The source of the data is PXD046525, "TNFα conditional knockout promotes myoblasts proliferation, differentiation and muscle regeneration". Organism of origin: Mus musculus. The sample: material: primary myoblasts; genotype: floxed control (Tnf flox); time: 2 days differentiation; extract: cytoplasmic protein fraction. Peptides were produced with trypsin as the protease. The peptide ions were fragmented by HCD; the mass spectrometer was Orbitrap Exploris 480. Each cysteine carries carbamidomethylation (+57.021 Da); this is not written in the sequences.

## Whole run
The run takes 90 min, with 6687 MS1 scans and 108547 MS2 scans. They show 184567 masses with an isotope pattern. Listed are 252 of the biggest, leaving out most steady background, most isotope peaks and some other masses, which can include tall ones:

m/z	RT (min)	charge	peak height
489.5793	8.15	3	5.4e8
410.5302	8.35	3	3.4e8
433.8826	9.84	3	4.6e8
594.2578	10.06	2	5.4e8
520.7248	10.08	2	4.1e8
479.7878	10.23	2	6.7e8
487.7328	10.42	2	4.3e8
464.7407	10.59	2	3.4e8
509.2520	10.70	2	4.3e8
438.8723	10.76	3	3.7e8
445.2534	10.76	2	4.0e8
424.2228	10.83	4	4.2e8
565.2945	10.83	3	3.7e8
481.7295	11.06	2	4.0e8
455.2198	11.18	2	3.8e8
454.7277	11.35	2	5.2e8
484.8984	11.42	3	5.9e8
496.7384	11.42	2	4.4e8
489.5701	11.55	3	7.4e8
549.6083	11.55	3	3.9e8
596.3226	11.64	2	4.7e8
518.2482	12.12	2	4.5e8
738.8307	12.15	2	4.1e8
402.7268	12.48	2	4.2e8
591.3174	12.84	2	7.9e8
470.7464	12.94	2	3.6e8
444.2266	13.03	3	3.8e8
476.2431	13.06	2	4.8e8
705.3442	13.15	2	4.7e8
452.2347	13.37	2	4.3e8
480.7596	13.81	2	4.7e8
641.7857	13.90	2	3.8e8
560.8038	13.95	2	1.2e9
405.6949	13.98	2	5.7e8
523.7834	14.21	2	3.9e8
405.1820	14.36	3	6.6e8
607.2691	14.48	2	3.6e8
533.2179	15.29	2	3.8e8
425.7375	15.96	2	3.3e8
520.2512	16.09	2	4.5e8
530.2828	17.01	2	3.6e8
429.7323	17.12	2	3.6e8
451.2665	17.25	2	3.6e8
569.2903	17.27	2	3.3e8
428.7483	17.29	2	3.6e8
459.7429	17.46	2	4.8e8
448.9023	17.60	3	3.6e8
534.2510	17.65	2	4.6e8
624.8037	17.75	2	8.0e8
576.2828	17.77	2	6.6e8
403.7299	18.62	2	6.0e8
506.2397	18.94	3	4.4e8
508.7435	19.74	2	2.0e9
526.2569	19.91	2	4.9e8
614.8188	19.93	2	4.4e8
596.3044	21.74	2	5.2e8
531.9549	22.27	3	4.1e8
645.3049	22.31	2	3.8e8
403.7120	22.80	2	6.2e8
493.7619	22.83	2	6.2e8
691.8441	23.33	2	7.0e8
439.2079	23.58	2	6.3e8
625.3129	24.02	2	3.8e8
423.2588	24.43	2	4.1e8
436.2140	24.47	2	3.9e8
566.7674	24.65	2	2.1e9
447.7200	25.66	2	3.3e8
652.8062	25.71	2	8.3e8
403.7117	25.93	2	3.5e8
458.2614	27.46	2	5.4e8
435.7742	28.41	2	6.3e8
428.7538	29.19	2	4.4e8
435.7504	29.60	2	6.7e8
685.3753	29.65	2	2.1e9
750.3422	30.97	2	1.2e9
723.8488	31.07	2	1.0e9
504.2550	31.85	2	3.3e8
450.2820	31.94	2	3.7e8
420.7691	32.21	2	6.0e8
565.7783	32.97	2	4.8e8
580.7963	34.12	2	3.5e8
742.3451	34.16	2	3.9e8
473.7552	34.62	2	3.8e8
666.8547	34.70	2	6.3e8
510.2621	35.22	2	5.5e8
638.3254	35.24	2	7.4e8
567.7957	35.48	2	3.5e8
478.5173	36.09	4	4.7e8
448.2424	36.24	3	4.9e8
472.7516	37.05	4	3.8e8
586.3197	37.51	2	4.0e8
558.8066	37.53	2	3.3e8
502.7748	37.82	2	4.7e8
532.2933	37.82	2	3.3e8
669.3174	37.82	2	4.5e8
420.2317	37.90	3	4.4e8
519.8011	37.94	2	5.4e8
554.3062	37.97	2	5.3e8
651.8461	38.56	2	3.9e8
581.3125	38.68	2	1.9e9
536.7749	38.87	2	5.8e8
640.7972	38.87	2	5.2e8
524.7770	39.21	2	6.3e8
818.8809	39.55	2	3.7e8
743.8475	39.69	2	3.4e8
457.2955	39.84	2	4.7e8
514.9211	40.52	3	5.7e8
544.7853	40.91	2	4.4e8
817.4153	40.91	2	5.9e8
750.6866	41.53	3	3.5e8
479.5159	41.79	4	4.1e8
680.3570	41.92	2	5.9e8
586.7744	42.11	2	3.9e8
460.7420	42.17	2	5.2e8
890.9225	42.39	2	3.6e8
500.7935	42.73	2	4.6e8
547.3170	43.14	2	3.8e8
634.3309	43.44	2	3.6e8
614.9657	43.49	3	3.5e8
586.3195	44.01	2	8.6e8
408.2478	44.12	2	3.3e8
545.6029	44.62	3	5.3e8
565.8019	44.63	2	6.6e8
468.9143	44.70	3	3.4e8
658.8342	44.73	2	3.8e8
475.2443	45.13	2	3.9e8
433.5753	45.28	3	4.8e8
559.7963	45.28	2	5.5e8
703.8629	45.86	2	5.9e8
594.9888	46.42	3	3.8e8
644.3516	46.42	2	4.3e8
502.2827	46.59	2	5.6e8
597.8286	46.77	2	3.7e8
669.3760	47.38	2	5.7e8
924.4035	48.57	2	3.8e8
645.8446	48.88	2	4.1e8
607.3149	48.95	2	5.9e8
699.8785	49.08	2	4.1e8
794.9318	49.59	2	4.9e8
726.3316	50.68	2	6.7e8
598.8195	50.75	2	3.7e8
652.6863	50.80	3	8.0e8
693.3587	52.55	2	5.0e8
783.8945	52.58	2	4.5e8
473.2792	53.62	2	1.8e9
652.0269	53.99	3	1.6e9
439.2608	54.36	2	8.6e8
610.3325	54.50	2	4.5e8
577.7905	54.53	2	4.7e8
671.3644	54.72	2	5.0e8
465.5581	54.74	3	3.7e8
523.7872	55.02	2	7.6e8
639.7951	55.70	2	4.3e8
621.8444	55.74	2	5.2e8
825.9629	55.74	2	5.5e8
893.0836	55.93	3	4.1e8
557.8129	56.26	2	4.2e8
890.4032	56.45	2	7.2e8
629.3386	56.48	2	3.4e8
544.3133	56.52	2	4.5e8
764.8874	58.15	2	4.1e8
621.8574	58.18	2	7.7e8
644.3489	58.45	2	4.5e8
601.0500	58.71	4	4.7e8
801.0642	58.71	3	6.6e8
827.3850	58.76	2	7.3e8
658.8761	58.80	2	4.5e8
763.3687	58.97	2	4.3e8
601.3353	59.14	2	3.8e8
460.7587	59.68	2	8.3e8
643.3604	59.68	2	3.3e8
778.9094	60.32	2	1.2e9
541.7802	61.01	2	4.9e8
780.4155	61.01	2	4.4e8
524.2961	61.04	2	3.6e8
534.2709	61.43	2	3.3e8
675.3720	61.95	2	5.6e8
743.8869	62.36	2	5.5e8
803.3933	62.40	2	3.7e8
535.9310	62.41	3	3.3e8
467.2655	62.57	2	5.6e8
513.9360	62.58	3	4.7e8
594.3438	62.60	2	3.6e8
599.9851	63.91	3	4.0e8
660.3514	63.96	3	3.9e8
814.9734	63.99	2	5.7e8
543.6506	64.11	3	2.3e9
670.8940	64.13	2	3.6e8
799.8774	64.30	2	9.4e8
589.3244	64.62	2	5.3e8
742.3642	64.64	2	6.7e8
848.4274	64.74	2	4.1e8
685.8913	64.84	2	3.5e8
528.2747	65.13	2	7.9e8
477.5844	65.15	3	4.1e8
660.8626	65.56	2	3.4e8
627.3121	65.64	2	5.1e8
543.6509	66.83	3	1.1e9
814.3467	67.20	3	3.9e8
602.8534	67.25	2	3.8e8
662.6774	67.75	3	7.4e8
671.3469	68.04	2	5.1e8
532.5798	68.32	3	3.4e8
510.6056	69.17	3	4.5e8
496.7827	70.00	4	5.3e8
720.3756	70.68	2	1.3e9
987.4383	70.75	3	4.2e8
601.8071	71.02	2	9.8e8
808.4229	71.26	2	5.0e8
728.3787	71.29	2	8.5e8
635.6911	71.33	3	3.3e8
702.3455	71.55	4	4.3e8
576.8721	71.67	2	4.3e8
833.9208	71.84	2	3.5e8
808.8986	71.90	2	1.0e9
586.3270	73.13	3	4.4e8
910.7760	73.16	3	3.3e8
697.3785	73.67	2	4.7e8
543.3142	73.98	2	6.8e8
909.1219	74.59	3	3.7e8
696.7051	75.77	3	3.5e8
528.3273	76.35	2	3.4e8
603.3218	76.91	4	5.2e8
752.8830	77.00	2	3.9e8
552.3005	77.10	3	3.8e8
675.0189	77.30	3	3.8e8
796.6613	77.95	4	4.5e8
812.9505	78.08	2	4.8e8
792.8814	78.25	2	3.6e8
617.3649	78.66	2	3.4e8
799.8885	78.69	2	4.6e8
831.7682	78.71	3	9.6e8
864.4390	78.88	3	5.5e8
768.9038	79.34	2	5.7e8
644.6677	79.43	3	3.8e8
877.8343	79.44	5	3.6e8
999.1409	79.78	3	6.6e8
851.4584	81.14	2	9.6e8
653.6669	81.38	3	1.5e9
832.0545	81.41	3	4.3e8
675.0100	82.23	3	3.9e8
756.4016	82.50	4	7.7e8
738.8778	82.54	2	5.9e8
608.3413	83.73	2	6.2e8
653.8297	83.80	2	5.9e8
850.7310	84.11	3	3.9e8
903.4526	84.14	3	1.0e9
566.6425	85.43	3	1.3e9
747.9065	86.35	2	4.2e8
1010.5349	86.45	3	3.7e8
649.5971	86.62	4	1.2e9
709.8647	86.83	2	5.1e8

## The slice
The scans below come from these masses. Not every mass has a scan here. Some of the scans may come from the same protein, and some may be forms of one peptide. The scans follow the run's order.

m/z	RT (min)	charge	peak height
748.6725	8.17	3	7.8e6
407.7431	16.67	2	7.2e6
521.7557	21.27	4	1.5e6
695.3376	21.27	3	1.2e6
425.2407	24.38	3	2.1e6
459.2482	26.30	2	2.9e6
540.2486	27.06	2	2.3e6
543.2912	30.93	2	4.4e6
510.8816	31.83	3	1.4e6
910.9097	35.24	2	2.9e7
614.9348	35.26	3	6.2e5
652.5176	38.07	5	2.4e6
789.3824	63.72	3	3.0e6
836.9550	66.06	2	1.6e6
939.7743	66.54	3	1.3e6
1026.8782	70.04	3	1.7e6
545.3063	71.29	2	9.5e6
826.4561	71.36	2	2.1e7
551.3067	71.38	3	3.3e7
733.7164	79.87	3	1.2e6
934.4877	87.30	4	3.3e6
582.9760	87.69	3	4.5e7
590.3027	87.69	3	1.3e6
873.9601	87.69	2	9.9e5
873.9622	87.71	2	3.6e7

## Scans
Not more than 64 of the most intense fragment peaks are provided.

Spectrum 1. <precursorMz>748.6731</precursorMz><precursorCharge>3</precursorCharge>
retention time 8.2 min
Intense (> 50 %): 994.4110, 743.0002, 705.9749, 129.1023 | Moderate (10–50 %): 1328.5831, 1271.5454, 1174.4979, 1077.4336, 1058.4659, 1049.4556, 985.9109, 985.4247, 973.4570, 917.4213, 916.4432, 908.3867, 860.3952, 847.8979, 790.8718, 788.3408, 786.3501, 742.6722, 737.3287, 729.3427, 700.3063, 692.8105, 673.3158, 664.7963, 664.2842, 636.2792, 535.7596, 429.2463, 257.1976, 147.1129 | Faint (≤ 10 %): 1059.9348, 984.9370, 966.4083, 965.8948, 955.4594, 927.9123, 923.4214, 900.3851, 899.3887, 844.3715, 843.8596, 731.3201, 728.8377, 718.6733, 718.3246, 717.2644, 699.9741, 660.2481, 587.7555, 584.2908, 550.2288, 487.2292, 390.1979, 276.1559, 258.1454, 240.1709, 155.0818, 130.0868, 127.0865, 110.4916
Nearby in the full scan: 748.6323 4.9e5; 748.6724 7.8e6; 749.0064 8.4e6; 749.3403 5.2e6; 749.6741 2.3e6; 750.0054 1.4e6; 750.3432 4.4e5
Peptide call: not identified

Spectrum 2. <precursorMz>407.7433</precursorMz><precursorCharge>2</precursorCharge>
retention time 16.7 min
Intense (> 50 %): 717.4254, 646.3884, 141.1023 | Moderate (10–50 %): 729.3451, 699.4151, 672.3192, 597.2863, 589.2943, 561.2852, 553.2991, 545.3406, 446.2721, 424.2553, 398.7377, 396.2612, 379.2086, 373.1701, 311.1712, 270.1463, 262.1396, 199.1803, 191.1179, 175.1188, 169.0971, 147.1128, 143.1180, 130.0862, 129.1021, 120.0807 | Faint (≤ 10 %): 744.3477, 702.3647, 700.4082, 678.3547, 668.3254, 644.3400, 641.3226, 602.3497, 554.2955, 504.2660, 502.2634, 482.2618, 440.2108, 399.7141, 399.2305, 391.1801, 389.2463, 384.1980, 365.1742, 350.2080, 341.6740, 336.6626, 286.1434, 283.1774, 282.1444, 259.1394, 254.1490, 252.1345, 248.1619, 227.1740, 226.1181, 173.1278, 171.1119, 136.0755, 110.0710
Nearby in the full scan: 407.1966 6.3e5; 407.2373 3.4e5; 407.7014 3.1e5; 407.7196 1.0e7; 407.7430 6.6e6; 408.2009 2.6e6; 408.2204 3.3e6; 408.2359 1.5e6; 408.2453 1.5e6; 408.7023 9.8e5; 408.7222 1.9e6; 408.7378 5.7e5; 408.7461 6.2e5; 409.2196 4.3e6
Peptide call: PATVGLTR
Confidence in the match: firm
From: Protein transport protein Sec16A (Sec16a, E9QAT4)
Marked peaks: 646.3884 y6; 717.4254 y7; 141.1023 a2; 169.0971 b2; 446.2721 y4; 545.3406 y5; 143.1180 int(GL-CO); 398.7377 precursor-H2O^2; 270.1463 b3; 699.4151 y7-H2O; 175.1188 y1; 252.1345 b3-H2O; 399.2305 precursor-NH3^2; 171.1119 int(GL); 350.2080 y7-H2O^2; 389.2463 y3; 259.1394 y2-NH3

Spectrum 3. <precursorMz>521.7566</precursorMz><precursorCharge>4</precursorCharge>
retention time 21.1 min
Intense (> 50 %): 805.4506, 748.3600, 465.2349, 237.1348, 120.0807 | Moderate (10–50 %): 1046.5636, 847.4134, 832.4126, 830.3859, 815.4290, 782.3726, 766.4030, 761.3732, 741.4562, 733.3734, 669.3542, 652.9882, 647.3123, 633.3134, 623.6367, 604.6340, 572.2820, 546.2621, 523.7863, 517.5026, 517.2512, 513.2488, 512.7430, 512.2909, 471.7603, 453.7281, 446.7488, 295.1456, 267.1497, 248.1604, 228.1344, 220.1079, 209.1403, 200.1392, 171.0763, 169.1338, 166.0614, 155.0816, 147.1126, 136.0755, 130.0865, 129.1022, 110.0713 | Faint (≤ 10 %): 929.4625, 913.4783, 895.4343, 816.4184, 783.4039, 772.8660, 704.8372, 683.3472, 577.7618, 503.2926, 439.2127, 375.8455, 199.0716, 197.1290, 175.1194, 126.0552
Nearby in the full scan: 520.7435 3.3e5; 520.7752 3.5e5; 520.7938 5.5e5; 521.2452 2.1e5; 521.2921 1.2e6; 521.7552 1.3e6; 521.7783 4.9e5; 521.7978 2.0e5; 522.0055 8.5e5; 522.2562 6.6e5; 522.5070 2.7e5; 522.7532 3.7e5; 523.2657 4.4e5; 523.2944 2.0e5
Peptide call: QSGPGLHNQDHFYQQVTK
Confidence in the match: firm
From: Protein transport protein Sec16A (Sec16a, E9QAT4)
Marked peaks: 120.0807 immonium F; 110.0713 immonium H; 517.5026 precursor-NH3^4; 517.2512 precursor-H2O^4; 129.1022 y1-H2O; 647.3123 y10^2; 604.6340 y15^3; 147.1126 y1; 623.6367 y16^3; 130.0865 y1-NH3; 572.2820 y14^3; 136.0755 immonium Y; 248.1604 y2; 453.7281 y15^4; 766.4030 y6; 913.4783 y7; 199.0716 b2-NH3; 772.8660 y12^2

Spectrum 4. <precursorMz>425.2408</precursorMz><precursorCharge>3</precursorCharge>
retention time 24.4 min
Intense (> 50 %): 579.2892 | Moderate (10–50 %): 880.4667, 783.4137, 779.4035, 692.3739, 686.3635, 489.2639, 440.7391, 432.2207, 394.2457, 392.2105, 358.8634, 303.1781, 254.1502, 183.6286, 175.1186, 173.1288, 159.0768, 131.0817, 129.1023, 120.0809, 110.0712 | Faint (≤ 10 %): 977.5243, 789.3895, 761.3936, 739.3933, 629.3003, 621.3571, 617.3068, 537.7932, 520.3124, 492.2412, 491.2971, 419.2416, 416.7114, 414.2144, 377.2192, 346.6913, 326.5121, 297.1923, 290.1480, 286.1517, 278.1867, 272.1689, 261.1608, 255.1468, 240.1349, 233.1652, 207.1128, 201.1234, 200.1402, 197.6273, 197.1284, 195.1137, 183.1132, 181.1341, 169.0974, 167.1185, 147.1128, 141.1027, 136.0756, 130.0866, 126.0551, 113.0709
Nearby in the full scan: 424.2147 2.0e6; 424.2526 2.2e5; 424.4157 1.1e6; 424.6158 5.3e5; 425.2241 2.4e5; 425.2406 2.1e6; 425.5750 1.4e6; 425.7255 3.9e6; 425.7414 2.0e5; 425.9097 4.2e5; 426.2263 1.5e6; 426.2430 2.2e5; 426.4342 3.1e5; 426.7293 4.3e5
Peptide call: KAPPPPPT[Dehydrated]SFPR
Confidence in the match: tentative
Other candidates: KAPPPPPTS[Dehydrated]FPR (speculative)
The peaks do not settle the modification site.
From: Protein transport protein Sec16A (Sec16a, E9QAT4)
Marked peaks under the best match: 686.3635 y6; 432.2207 y8-NH3^2; 120.0809 immonium F; 394.2457 b4; 783.4137 y7; 489.2639 y9^2; 440.7391 y8^2; 358.8634 y10^3; 392.2105 y7^2; 880.4667 y8; 175.1186 y1; 377.2192 b4-NH3; 297.1923 b3; 255.1468 y2-NH3; 183.1132 b2-NH3; 977.5243 y9; 272.1689 y2; 491.2971 b5; 286.1517 y5-H2O^2; 197.6273 b4^2; 200.1402 b2; 537.7932 y10^2; 419.2416 y3; 326.5121 y9^3

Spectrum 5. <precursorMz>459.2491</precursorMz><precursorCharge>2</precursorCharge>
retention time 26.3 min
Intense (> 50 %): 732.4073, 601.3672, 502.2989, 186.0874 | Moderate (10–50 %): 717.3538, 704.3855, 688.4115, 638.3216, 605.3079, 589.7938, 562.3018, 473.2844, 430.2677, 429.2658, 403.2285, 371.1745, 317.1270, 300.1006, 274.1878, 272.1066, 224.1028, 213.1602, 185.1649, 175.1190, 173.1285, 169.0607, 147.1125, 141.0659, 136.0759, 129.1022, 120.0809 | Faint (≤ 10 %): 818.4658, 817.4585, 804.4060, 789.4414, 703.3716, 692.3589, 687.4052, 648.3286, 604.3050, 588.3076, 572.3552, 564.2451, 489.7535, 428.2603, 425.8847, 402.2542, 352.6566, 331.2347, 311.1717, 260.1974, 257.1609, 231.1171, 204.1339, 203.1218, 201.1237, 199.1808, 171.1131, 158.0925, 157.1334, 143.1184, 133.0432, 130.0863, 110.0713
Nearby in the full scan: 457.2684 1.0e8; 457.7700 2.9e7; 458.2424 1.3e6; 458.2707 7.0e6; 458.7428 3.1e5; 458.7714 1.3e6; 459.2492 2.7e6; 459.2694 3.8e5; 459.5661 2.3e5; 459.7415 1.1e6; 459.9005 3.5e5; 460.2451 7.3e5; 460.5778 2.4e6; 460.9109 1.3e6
Peptide call: ANMVVEVR
Confidence in the match: firm
From: Protein transport protein Sec16A (Sec16a, E9QAT4)
Marked peaks: 502.2989 y4; 186.0874 b2; 601.3672 y5; 732.4073 y6; 274.1878 y2; 175.1190 y1; 169.0607 b2-NH3; 300.1006 b3-NH3; 317.1270 b3; 403.2285 y3; 203.1218 int(MV-CO); 158.0925 a2; 257.1609 y2-NH3; 231.1171 int(MV)

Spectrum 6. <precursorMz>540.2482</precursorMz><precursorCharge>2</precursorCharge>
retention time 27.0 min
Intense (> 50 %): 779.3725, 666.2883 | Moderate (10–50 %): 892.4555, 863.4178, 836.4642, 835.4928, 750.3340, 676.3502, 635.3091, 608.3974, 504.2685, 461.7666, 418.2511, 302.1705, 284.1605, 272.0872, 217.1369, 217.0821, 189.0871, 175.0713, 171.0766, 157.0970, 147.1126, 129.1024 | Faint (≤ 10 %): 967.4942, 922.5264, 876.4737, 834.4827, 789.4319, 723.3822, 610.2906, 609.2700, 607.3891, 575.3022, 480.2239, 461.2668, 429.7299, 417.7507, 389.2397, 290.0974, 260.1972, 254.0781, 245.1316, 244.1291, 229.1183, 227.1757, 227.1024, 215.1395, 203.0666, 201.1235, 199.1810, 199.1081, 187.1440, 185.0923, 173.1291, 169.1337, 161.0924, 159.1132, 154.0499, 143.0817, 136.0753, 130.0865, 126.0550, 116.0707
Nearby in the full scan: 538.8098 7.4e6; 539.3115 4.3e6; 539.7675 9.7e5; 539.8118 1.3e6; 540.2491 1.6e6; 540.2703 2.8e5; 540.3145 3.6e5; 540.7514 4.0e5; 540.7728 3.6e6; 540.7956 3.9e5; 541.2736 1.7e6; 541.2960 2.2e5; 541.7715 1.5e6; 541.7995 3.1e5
Peptide call: SEIDMN[Deamidated]EIK
Confidence in the match: firm
From: Annexin A1 (Anxa1, P10107)
Marked peaks: 189.0871 a2; 217.0821 b2; 750.3340 y6; 863.4178 y7; 129.1024 y1-H2O; 635.3091 y5; 302.1705 a3; 504.2685 y4; 147.1126 y1; 260.1972 y2; 389.2397 y3; 130.0865 y1-NH3

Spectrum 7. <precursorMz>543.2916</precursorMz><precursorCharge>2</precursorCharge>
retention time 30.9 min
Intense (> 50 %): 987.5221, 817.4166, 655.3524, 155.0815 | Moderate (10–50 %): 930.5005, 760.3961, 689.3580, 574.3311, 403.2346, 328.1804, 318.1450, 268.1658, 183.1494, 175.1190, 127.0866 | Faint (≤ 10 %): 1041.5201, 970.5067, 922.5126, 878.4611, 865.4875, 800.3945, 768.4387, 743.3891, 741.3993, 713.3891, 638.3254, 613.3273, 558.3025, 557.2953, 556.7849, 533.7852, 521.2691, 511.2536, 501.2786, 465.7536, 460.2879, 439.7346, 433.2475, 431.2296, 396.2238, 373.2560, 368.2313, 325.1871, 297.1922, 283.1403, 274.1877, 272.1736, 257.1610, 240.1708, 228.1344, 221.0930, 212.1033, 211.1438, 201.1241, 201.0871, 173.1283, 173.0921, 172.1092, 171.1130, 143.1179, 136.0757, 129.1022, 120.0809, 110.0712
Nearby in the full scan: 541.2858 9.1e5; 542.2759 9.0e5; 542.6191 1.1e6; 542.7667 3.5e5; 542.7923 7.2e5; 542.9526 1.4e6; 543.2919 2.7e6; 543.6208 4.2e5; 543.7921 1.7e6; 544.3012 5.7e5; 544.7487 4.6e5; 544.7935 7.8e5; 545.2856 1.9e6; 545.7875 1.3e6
Peptide call: YGPLPGPAASR
Confidence in the match: firm
From: Protein transport protein Sec16A (Sec16a, E9QAT4)
Marked peaks: 655.3524 y7; 268.1658 int(GPL); 328.1804 y7^2; 175.1190 y1; 318.1450 b3; 403.2346 a4; 136.0757 immonium Y; 558.3025 y6; 768.4387 y8; 865.4875 y9; 501.2786 y5; 433.2475 y9^2; 922.5126 y10; 221.0930 b2; 431.2296 b4; 638.3254 y7-NH3

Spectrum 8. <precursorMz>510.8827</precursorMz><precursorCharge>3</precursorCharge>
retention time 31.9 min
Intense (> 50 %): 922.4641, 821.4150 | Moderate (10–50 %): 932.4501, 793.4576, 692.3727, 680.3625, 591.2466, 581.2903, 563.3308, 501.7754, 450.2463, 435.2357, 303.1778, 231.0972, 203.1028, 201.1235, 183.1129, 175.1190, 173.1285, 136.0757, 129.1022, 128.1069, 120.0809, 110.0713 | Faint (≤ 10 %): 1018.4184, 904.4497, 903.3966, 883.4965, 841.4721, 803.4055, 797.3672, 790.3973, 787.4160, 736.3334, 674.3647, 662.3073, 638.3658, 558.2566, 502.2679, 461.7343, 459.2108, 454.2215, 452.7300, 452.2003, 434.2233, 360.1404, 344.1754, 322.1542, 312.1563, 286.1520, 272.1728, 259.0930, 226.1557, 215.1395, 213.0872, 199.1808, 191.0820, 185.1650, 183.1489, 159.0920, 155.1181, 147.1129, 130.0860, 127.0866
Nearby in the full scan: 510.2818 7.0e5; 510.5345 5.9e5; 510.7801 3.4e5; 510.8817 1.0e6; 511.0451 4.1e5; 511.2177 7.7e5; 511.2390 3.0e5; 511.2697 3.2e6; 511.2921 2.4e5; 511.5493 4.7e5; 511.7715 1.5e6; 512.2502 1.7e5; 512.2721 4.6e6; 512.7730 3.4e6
Peptide call: YWYDSEHDPYR
Confidence in the match: good
From: Protein transport protein Sec16A (Sec16a, E9QAT4)
Marked peaks: 136.0757 immonium Y; 175.1190 y1; 591.2466 y9^2; 110.0713 immonium H; 435.2357 y3; 322.1542 a2; 159.0920 immonium W; 452.2003 y7^2; 903.3966 y7; 1018.4184 y8

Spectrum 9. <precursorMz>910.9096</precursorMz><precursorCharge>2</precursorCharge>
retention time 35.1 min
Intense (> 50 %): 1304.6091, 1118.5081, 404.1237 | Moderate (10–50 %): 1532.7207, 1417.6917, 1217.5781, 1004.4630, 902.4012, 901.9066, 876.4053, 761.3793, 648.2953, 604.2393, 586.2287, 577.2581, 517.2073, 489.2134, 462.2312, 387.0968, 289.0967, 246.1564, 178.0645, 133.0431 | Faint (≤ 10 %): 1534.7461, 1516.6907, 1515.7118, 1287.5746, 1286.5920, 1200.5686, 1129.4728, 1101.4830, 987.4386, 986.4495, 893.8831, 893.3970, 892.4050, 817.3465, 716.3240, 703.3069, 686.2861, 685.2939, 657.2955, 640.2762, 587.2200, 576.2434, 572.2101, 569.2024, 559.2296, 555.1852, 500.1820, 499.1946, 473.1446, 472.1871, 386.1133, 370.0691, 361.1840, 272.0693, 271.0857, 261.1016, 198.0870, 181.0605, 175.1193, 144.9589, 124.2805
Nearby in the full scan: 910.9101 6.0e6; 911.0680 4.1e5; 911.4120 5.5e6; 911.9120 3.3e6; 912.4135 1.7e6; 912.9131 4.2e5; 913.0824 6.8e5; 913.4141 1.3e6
Peptide call: CQDLSVNQDLADTDAR
Confidence in the match: firm
From: Annexin A1 (Anxa1, P10107)
Marked peaks: 1118.5081 y10; 1304.6091 y12; 404.1237 b3; 1217.5781 y11; 289.0967 b2; 1532.7207 y14; 246.1564 y2; 876.4053 y8; 648.2953 y6; 761.3793 y7; 517.2073 b4; 1004.4630 y9; 462.2312 y4; 577.2581 y5; 133.0431 a1; 1417.6917 y13; 489.2134 a4; 387.0968 b3-NH3; 902.4012 precursor-NH3^2; 586.2287 b5-H2O; 604.2393 b5; 901.9066 precursor-H2O^2; 1101.4830 y10-NH3; 685.2939 b6-H2O; 272.0693 b2-NH3; 1287.5746 y12-NH3; 175.1193 y1; 500.1820 b4-NH3; 386.1133 b3-H2O; 987.4386 y9-NH3; 361.1840 y3; 1286.5920 y12-H2O; 817.3465 b7; 703.3069 b6; 271.0857 b2-H2O; 499.1946 b4-H2O; 576.2434 a5; 686.2861 b6-NH3; 986.4495 y9-H2O; 261.1016 a2

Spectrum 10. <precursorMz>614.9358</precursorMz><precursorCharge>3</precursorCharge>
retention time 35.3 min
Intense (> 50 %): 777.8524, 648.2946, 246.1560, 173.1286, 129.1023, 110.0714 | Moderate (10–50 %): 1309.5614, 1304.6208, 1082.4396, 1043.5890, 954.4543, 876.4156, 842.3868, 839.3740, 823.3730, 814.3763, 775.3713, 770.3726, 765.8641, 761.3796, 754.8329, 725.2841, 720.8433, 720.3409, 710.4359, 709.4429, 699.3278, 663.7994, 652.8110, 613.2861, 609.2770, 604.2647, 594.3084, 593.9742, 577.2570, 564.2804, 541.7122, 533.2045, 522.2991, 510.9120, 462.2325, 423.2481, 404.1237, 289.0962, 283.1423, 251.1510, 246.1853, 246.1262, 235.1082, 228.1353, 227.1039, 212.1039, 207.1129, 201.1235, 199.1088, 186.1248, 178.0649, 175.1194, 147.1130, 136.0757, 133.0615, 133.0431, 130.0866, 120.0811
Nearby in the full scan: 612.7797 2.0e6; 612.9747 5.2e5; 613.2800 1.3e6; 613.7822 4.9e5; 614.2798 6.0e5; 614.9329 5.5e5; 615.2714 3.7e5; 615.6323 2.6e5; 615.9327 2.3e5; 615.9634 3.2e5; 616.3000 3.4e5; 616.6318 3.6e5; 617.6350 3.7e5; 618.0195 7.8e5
Peptide call: unassigned

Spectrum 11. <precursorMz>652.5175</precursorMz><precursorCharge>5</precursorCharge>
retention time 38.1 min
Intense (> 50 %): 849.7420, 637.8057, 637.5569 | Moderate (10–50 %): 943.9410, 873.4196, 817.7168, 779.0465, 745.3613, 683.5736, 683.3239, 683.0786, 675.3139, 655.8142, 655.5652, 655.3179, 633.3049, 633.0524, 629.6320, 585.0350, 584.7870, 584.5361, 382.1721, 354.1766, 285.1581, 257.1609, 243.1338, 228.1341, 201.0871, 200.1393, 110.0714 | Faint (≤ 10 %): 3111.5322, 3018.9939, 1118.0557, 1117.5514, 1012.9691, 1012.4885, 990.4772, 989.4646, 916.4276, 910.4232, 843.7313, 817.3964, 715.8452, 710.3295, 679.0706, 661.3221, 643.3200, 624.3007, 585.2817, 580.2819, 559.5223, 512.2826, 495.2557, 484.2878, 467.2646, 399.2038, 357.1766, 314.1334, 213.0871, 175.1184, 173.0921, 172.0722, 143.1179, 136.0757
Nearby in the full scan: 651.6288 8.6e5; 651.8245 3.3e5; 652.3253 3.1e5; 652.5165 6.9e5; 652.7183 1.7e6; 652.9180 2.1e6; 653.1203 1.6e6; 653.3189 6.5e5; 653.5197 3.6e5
Peptide call: GGGLNLEAPDTPLHPTRPDSVSSSYSSHSHR
Confidence in the match: good
From: Protein transport protein Sec16A (Sec16a, E9QAT4)
Marked peaks: 849.7420 y23^3; 745.3613 y20^3; 629.6320 y17^3; 943.9410 y17^2; 382.1721 b5-NH3; 873.4196 y24^3; 257.1609 a4; 779.0465 y21^3; 228.1341 int(GGL); 675.3139 y18^3; 110.0714 immonium H; 285.1581 b4; 399.2038 b5; 817.3964 y22^3; 314.1334 int(PDT); 136.0757 immonium Y; 916.4276 y25^3; 175.1184 y1; 710.3295 y6; 1118.0557 y20^2 13C; 495.2557 b6-NH3; 357.1766 int(NLE); 1012.4885 y18^2; 172.0722 b3; 512.2826 b6; 624.3007 b7-NH3; 1117.5514 y20^2; 484.2878 a6

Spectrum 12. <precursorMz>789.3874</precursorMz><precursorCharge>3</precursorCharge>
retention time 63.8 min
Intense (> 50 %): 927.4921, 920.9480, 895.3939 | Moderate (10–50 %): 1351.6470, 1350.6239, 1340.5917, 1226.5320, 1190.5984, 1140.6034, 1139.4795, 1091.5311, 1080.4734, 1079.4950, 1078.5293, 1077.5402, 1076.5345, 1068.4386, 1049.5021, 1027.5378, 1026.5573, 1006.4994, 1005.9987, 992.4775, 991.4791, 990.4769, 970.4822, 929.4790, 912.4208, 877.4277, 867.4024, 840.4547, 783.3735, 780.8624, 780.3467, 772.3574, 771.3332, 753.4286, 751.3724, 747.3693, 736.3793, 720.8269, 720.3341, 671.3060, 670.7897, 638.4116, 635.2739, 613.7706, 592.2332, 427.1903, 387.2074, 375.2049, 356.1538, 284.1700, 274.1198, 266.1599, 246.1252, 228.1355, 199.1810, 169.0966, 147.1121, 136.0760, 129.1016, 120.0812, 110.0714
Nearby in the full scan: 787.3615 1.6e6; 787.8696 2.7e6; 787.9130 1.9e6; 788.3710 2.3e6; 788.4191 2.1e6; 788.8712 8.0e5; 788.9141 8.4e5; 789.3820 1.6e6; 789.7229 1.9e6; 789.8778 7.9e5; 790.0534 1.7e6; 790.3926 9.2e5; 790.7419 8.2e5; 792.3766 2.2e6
Peptide call: none found

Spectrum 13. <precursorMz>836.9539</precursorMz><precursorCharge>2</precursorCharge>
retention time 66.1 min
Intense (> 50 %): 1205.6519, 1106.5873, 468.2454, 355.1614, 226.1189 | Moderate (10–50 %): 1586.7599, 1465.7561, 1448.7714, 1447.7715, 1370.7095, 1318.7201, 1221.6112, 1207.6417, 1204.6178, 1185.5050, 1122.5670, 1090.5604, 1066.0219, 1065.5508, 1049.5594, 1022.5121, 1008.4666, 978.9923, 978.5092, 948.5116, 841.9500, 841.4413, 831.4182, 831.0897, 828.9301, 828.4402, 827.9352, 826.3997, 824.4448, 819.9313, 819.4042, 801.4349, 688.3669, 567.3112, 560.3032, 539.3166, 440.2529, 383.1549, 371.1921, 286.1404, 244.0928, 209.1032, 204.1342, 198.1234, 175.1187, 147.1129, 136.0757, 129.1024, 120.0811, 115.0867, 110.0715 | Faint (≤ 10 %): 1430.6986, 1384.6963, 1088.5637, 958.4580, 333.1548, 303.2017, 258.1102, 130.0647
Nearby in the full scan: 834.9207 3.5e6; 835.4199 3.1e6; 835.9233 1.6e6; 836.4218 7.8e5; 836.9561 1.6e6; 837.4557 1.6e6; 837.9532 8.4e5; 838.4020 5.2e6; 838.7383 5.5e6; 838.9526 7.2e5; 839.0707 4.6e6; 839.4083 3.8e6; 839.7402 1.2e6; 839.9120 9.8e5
Peptide call: PQELVGTFIQQEVGK
Confidence in the match: firm
From: Protein transport protein Sec16A (Sec16a, E9QAT4)
Marked peaks: 1106.5873 y10; 355.1614 b3; 226.1189 b2; 468.2454 b4; 1205.6519 y11; 1448.7714 y13 13C; 1447.7715 y13; 567.3112 b5; 129.1024 y1-H2O; 204.1342 y2; 828.4402 precursor-NH3^2; 120.0811 immonium F; 1318.7201 y12; 948.5116 y8; 198.1234 a2; 440.2529 a4; 801.4349 y7; 827.9352 precursor-H2O^2; 688.3669 y6; 371.1921 int(QEL); 539.3166 a5; 147.1129 y1; 1049.5594 y9; 286.1404 int(EVG); 560.3032 y5; 1370.7095 b12; 1088.5637 y10-H2O; 303.2017 y3; 258.1102 int(QE)

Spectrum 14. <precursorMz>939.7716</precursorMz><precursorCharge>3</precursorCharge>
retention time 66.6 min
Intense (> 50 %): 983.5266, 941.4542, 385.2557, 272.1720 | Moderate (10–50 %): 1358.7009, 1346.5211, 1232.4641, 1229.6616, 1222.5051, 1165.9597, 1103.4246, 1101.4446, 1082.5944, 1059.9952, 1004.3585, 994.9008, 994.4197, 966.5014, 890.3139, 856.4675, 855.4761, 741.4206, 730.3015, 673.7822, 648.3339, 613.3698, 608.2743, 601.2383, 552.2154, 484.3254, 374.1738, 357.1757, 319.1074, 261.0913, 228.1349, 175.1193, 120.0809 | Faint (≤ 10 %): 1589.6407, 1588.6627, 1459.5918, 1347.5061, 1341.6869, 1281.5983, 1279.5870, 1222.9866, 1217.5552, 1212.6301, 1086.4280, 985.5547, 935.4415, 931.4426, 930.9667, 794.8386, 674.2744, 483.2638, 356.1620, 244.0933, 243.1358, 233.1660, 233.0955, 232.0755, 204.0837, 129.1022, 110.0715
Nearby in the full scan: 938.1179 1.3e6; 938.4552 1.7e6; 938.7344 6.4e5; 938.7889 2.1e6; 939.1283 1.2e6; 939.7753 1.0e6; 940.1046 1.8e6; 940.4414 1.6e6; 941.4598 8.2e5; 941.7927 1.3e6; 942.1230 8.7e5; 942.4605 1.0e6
Peptide call: CASGPQCENVENLEFVQNQEVLPR
Confidence in the match: firm
From: Protein transport protein Sec16A (Sec16a, E9QAT4)
Marked peaks: 272.1720 y2; 385.2557 y3; 983.5266 y8; 855.4761 y7; 1229.6616 y10; 1082.5944 y9; 1103.4246 b10; 120.0809 immonium F; 1358.7009 y11; 175.1193 y1; 741.4206 y6; 484.3254 y4; 357.1757 int(ENL); 966.5014 y8-NH3; 319.1074 b3; 890.3139 b8; 1232.4641 b11; 601.2383 b6; 1346.5211 b12; 228.1349 int(NL); 613.3698 y5; 1004.3585 b9; 232.0755 b2; 244.0933 int(EN); 1212.6301 y10-NH3; 1459.5918 b13; 243.1358 int(LE); 204.0837 a2; 483.2638 y8-H2O^2; 1341.6869 y11-NH3

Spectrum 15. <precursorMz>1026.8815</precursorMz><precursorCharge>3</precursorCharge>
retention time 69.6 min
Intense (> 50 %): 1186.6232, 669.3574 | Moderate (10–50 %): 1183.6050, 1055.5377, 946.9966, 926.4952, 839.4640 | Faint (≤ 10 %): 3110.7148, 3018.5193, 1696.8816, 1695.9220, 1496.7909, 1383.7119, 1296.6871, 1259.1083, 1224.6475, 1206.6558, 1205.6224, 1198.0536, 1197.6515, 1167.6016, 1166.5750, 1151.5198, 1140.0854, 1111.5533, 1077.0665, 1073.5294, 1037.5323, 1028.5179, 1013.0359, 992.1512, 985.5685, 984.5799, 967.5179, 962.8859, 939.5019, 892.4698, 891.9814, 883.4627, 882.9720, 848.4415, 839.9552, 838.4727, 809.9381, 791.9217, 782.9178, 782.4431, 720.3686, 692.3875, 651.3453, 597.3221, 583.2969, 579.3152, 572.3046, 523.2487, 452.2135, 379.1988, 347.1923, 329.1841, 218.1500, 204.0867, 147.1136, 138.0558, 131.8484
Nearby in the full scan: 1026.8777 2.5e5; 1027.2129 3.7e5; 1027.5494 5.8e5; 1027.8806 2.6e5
Peptide call: SDPAVLHPGQALPPTTLSLQESGLPPQEAK
Confidence in the match: firm
From: Protein transport protein Sec16A (Sec16a, E9QAT4)
Marked peaks: 669.3574 y6; 1186.6232 b12; 946.9966 y18^2; 926.4952 y9; 839.4640 y8; 1055.5377 y10; 1183.6050 y11; 1383.7119 y13; 720.3686 b7; 882.9720 b18-H2O^2; 572.3046 y5; 939.5019 b19-H2O^2; 1073.5294 b11; 782.4431 y7; 218.1500 y2; 782.9178 b16-H2O^2; 452.2135 b5-H2O; 1205.6224 b24^2; 791.9217 b16^2; 1077.0665 b21^2; 1166.5750 y11-NH3; 1496.7909 y14; 891.9814 b18^2; 651.3453 y6-H2O; 583.2969 y11-H2O^2; 1140.0854 b23-H2O^2; 147.1136 y1; 523.2487 int(PPQEA); 329.1841 y3-H2O; 839.9552 b17-NH3^2; 1296.6871 y12; 1037.5323 y10-H2O; 597.3221 int(PPTTLS); 1695.9220 b17; 347.1923 y3; 883.4627 b18-NH3^2

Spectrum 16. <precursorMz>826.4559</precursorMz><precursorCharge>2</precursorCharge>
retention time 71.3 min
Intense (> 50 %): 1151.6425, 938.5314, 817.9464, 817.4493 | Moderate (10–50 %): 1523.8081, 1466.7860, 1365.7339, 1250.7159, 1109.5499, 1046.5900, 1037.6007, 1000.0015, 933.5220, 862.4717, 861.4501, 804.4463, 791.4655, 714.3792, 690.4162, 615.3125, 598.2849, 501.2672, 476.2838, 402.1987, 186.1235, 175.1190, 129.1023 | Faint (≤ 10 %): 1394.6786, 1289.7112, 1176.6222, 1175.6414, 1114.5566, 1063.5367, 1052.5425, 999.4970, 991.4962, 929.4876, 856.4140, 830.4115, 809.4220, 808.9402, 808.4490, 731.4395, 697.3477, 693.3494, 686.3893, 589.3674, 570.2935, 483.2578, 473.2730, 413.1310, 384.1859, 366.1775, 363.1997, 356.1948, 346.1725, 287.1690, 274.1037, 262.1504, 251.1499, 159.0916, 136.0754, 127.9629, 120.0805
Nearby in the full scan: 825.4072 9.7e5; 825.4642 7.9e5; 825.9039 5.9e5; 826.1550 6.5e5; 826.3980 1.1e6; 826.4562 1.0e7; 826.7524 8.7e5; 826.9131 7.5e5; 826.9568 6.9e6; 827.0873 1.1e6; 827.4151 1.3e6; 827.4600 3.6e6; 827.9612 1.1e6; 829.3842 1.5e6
Peptide call: KGTDVNVFTTILTSR
Confidence in the match: firm
From: Annexin A1 (Anxa1, P10107)
Marked peaks: 938.5314 y8; 1151.6425 y10; 817.9464 precursor-NH3^2; 817.4493 precursor-H2O^2; 1037.6007 y9; 1250.7159 y11; 1523.8081 y14; 791.4655 y7; 402.1987 b4; 501.2672 b5; 714.3792 b7; 1365.7339 y12; 476.2838 y4; 690.4162 y6; 615.3125 b6; 175.1190 y1; 598.2849 b6-NH3; 1466.7860 y13; 861.4501 b8; 186.1235 b2; 363.1997 y3; 589.3674 y5; 384.1859 b4-H2O; 473.2730 a5; 1176.6222 b11; 120.0805 immonium F; 697.3477 b7-NH3; 287.1690 b3; 483.2578 b5-H2O; 1289.7112 b12; 262.1504 y2; 346.1725 y3-NH3; 1063.5367 b10; 274.1037 int(GTD)

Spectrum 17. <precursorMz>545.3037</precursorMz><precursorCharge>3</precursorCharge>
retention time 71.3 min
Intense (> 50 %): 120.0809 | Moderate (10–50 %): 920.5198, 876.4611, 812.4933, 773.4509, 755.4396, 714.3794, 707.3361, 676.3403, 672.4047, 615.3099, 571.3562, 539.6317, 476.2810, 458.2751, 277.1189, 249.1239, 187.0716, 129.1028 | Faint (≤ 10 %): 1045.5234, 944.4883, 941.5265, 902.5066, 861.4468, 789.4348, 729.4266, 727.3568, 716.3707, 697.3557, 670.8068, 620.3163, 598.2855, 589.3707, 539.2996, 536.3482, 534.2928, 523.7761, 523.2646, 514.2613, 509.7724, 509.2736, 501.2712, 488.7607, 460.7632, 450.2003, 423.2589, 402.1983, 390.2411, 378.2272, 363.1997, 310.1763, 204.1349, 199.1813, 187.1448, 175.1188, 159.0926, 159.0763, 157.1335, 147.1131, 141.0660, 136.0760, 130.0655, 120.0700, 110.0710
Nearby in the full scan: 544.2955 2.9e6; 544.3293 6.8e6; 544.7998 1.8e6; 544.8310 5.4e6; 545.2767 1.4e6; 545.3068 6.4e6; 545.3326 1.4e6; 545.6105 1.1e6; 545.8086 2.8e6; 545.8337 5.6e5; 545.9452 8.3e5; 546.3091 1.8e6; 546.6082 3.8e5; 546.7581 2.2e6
Relative to scan 16, this peptide measures about 18.01 Da lighter. The peaks in common include that scan's b5, b6, b7, b8, y1, y3, y4 and y5. Moved by the same mass: that scan's b10 to 1045.5234, y6 to 672.4047, y7 to 773.4509, y8 to 920.5198.
Peptide call: KGTDVNVFTT[Dehydrated]ILTSR
Confidence in the match: good
From: Annexin A1 (Anxa1, P10107)
Marked peaks: 120.0809 immonium F; 714.3794 b7; 615.3099 b6; 249.1239 int(FT); 755.4396 y7-H2O; 920.5198 y8; 458.2751 y4-H2O; 773.4509 y7; 476.2810 y4; 672.4047 y6; 571.3562 y5-H2O; 539.6317 precursor-NH3^3; 902.5066 y8-H2O; 861.4468 b8; 363.1997 y3; 159.0763 int(GT); 539.2996 precursor-H2O^3; 378.2272 y7-H2O^2; 589.3707 y5; 175.1188 y1; 514.2613 b10-H2O^2; 598.2855 b6-NH3; 697.3557 b7-NH3; 460.7632 y8^2; 501.2712 b5; 402.1983 b4; 523.2646 b10^2; 141.0660 int(GT-H2O); 716.3707 y13-NH3^2; 1045.5234 b10; 944.4883 b9-H2O

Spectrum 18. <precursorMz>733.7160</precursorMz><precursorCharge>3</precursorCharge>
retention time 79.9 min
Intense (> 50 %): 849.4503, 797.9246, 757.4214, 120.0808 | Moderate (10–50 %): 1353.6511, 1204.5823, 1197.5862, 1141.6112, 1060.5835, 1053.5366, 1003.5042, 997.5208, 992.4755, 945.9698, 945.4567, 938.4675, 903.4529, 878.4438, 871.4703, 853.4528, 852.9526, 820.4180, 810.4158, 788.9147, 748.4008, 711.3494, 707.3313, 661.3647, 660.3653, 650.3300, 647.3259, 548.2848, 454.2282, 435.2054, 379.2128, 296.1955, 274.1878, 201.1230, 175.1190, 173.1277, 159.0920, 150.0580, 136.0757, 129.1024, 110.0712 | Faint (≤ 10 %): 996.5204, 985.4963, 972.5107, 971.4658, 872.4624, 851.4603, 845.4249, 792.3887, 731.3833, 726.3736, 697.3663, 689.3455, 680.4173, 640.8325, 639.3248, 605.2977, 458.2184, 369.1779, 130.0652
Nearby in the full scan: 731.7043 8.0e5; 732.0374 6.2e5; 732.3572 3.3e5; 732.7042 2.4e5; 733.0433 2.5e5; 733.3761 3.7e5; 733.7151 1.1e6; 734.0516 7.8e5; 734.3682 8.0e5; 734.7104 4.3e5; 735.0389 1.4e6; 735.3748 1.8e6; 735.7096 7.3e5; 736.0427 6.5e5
Peptide call: ADASLFPPASTPSSLPGLEVSR
Confidence in the match: good
From: Protein transport protein Sec16A (Sec16a, E9QAT4)
Marked peaks: 757.4214 y7; 120.0808 immonium F; 797.9246 y16^2; 175.1190 y1; 379.2128 y7^2; 1141.6112 y11; 454.2282 int(PPAST); 660.3653 y6; 871.4703 y17^2; 788.9147 y16-H2O^2; 605.2977 b6; 458.2184 b5

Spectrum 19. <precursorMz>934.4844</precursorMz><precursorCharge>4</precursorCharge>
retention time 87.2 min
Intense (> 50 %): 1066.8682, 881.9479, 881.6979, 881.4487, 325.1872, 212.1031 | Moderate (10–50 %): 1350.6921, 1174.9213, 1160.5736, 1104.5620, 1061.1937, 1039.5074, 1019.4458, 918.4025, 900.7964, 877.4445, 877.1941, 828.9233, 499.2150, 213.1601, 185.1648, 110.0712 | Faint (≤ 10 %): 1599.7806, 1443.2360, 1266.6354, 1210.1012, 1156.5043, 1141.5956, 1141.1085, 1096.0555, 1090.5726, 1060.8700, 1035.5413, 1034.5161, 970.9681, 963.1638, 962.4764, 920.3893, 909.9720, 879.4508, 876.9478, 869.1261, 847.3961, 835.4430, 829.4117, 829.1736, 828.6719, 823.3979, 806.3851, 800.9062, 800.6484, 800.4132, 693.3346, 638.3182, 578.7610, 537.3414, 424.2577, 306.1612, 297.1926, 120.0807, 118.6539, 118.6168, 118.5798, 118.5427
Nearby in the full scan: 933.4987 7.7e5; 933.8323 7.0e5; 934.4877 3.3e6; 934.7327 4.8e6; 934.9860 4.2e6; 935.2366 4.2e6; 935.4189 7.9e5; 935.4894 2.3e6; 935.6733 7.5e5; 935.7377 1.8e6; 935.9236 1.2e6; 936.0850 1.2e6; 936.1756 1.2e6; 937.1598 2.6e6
Peptide call: VIPNLPSEGQPALVEIHSLETLLQHTPEQEEMR
Confidence in the match: firm
From: Protein transport protein Sec16A (Sec16a, E9QAT4)
Marked peaks: 881.9479 y31^4 13C2; 881.6979 y31^4 13C; 1066.8682 y28^3; 325.1872 int(IPN); 881.4487 y31^4; 1350.6921 y23^2; 918.4025 y7; 185.1648 a2; 499.2150 int(PSEGQ); 1104.5620 y29^3; 1039.5074 y17^2; 1019.4458 y8; 1174.9213 y31^3; 900.7964 y23^3; 110.0712 immonium H; 213.1601 b2; 1160.5736 y19^2; 537.3414 b5; 1156.5043 y9; 1210.1012 y20^2; 970.9681 y16^2; 1266.6354 y21^2; 424.2577 b4; 1599.7806 y28^2; 962.4764 y25^3; 1035.5413 b10; 1096.0555 y18^2; 1034.5161 y27^3; 578.7610 y9^2; 693.3346 y17^3; 638.3182 int(PNLPSE); 306.1612 y2; 1443.2360 y25^2; 806.3851 y13^2

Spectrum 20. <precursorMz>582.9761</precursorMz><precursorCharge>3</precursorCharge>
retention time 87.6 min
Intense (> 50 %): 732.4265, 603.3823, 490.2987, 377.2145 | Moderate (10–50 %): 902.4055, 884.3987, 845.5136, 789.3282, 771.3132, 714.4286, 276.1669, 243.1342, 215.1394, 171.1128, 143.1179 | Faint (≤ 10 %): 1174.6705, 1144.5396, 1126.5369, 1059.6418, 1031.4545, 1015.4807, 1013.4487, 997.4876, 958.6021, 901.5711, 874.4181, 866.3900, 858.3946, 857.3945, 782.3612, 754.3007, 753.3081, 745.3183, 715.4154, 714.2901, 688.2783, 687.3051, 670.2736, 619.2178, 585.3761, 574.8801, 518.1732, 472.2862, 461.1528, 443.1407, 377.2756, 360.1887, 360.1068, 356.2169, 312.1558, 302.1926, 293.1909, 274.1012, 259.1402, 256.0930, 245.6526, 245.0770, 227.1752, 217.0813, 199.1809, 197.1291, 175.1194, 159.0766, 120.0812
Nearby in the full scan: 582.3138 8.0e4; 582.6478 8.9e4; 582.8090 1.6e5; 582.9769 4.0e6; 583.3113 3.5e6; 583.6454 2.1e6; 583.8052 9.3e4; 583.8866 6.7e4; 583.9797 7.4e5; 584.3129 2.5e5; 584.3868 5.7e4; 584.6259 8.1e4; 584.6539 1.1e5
Peptide call: GLGTDEDTLIEILTTR
Confidence in the match: firm
From: Annexin A1 (Anxa1, P10107)
Marked peaks: 732.4265 y6; 490.2987 y4; 603.3823 y5; 377.2145 y3; 143.1179 a2; 845.5136 y7; 884.3987 b9-H2O; 902.4055 b9; 771.3132 b8-H2O; 789.3282 b8; 171.1128 b2; 243.1342 int(IE); 215.1394 int(TL); 276.1669 y2; 175.1194 y1; 1144.5396 b11; 688.2783 b7; 245.6526 y4^2; 1126.5369 b11-H2O; 958.6021 y8; 997.4876 b10-H2O; 197.1291 int(TL-H2O); 472.2862 y4-H2O; 199.1809 int(LI-CO); 874.4181 a9; 1059.6418 y9; 245.0770 int(DE); 461.1528 int(TDED); 256.0930 int(GTD-H2O); 227.1752 int(LI); 1174.6705 y10; 670.2736 b7-H2O; 360.1887 y3-NH3; 302.1926 y5^2; 360.1068 int(DED); 217.0813 int(TD); 259.1402 y2-NH3; 585.3761 y5-H2O; 356.2169 int(LIE); 274.1012 int(GTD); 159.0766 int(GT); 293.1909 y5-H2O^2

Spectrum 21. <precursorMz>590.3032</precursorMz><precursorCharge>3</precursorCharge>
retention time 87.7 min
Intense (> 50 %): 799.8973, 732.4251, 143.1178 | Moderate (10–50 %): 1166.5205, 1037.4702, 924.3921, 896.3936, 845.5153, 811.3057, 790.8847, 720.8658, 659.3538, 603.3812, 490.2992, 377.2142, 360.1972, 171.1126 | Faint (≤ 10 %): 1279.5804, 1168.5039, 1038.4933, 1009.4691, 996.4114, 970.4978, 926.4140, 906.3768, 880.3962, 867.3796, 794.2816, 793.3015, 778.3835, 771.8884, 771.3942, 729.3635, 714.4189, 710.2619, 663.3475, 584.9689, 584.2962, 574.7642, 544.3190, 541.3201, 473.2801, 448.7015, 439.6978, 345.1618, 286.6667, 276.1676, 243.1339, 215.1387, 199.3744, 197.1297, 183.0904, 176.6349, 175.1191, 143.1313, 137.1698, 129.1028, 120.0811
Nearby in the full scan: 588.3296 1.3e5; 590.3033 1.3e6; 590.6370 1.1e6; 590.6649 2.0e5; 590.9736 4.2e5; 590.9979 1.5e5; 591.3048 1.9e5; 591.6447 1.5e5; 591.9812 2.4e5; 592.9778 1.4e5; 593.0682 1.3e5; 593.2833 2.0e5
Relative to scan 20, the neutral mass is about 21.98 Da heavier. Shared peaks include scan 20's b2, y1, y2, y3, y4, y5, y6 and y7. Shifted by that mass: scan 20's b7 to 710.2619, b8 to 811.3057, b9 to 924.3921, b11 to 1166.5205.
Peptide call: GLGTDEDTLIEILTTR and a sodium ion in place of a proton (+21.982 Da), position not fixed by the fragments
Confidence in the match: good
From: Annexin A1 (Anxa1, P10107)
Marked peaks: 799.8973 y14^2; 732.4251 y6; 143.1178 a2; 924.3921 b9; 603.3812 y5; 490.2992 y4; 377.2142 y3; 1166.5205 b11; 811.3057 b8; 171.1126 b2; 845.5153 y7; 720.8658 y12^2; 790.8847 y14-H2O^2; 896.3936 a9; 1037.4702 b10; 175.1191 y1; 215.1387 int(TL); 243.1339 int(IE); 584.2962 precursor-H2O^3; 771.3942 y13^2; 663.3475 y11^2; 276.1676 y2; 793.3015 b8-H2O; 710.2619 b7; 714.4189 y6-H2O; 906.3768 b9-H2O; 197.1297 int(TL-H2O)

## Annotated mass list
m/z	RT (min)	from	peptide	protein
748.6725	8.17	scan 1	not assigned	-
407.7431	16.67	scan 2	PATVGLTR	Sec16a
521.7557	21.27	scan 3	QSGPGLHNQDHFYQQVTK	Sec16a
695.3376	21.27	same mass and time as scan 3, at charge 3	QSGPGLHNQDHFYQQVTK	Sec16a
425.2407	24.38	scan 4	KAPPPPPT[Dehydrated]SFPR (site uncertain)	Sec16a
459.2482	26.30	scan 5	ANMVVEVR	Sec16a
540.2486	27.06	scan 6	SEIDMN[Deamidated]EIK	Anxa1
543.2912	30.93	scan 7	YGPLPGPAASR	Sec16a
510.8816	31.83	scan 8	YWYDSEHDPYR	Sec16a
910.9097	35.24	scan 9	CQDLSVNQDLADTDAR	Anxa1
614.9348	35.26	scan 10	not assigned	-
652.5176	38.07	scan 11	GGGLNLEAPDTPLHPTRPDSVSSSYSSHSHR	Sec16a
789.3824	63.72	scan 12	not assigned	-
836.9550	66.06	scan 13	PQELVGTFIQQEVGK	Sec16a
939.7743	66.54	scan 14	CASGPQCENVENLEFVQNQEVLPR	Sec16a
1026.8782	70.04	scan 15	SDPAVLHPGQALPPTTLSLQESGLPPQEAK	Sec16a
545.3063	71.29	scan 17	KGTDVNVFTT[Dehydrated]ILTSR	Anxa1
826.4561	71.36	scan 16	KGTDVNVFTTILTSR	Anxa1
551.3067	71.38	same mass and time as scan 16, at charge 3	KGTDVNVFTTILTSR	Anxa1
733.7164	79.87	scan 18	ADASLFPPASTPSSLPGLEVSR	Sec16a
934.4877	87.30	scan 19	VIPNLPSEGQPALVEIHSLETLLQHTPEQEEMR	Sec16a
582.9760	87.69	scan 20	GLGTDEDTLIEILTTR	Anxa1
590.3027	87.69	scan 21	GLGTDEDTLIEILTTR with a sodium ion in place of a proton (+21.982 Da) (unlocalised)	Anxa1
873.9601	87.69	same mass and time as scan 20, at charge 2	GLGTDEDTLIEILTTR	Anxa1
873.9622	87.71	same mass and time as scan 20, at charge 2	GLGTDEDTLIEILTTR	Anxa1

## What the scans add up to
- Scans 2, 3, 4, 5, 7, 8, 11, 13, 14, 15, 18 and 19: 12 peptides of Protein transport protein Sec16A (Sec16a, E9QAT4). These scans cover residues 118-139, 465-488, 504-553, 561-575, 651-658, 1047-1064, 1306-1316, 1478-1510, 2013-2042 and 2171-2182 of its 2357 residues.
- Scans 6, 9, 16, 17, 20 and 21: 4 peptides of Annexin A1 (Anxa1, P10107). These scans cover residues 129-144, 189-204, 214-228 and 304-312 of its 346 residues.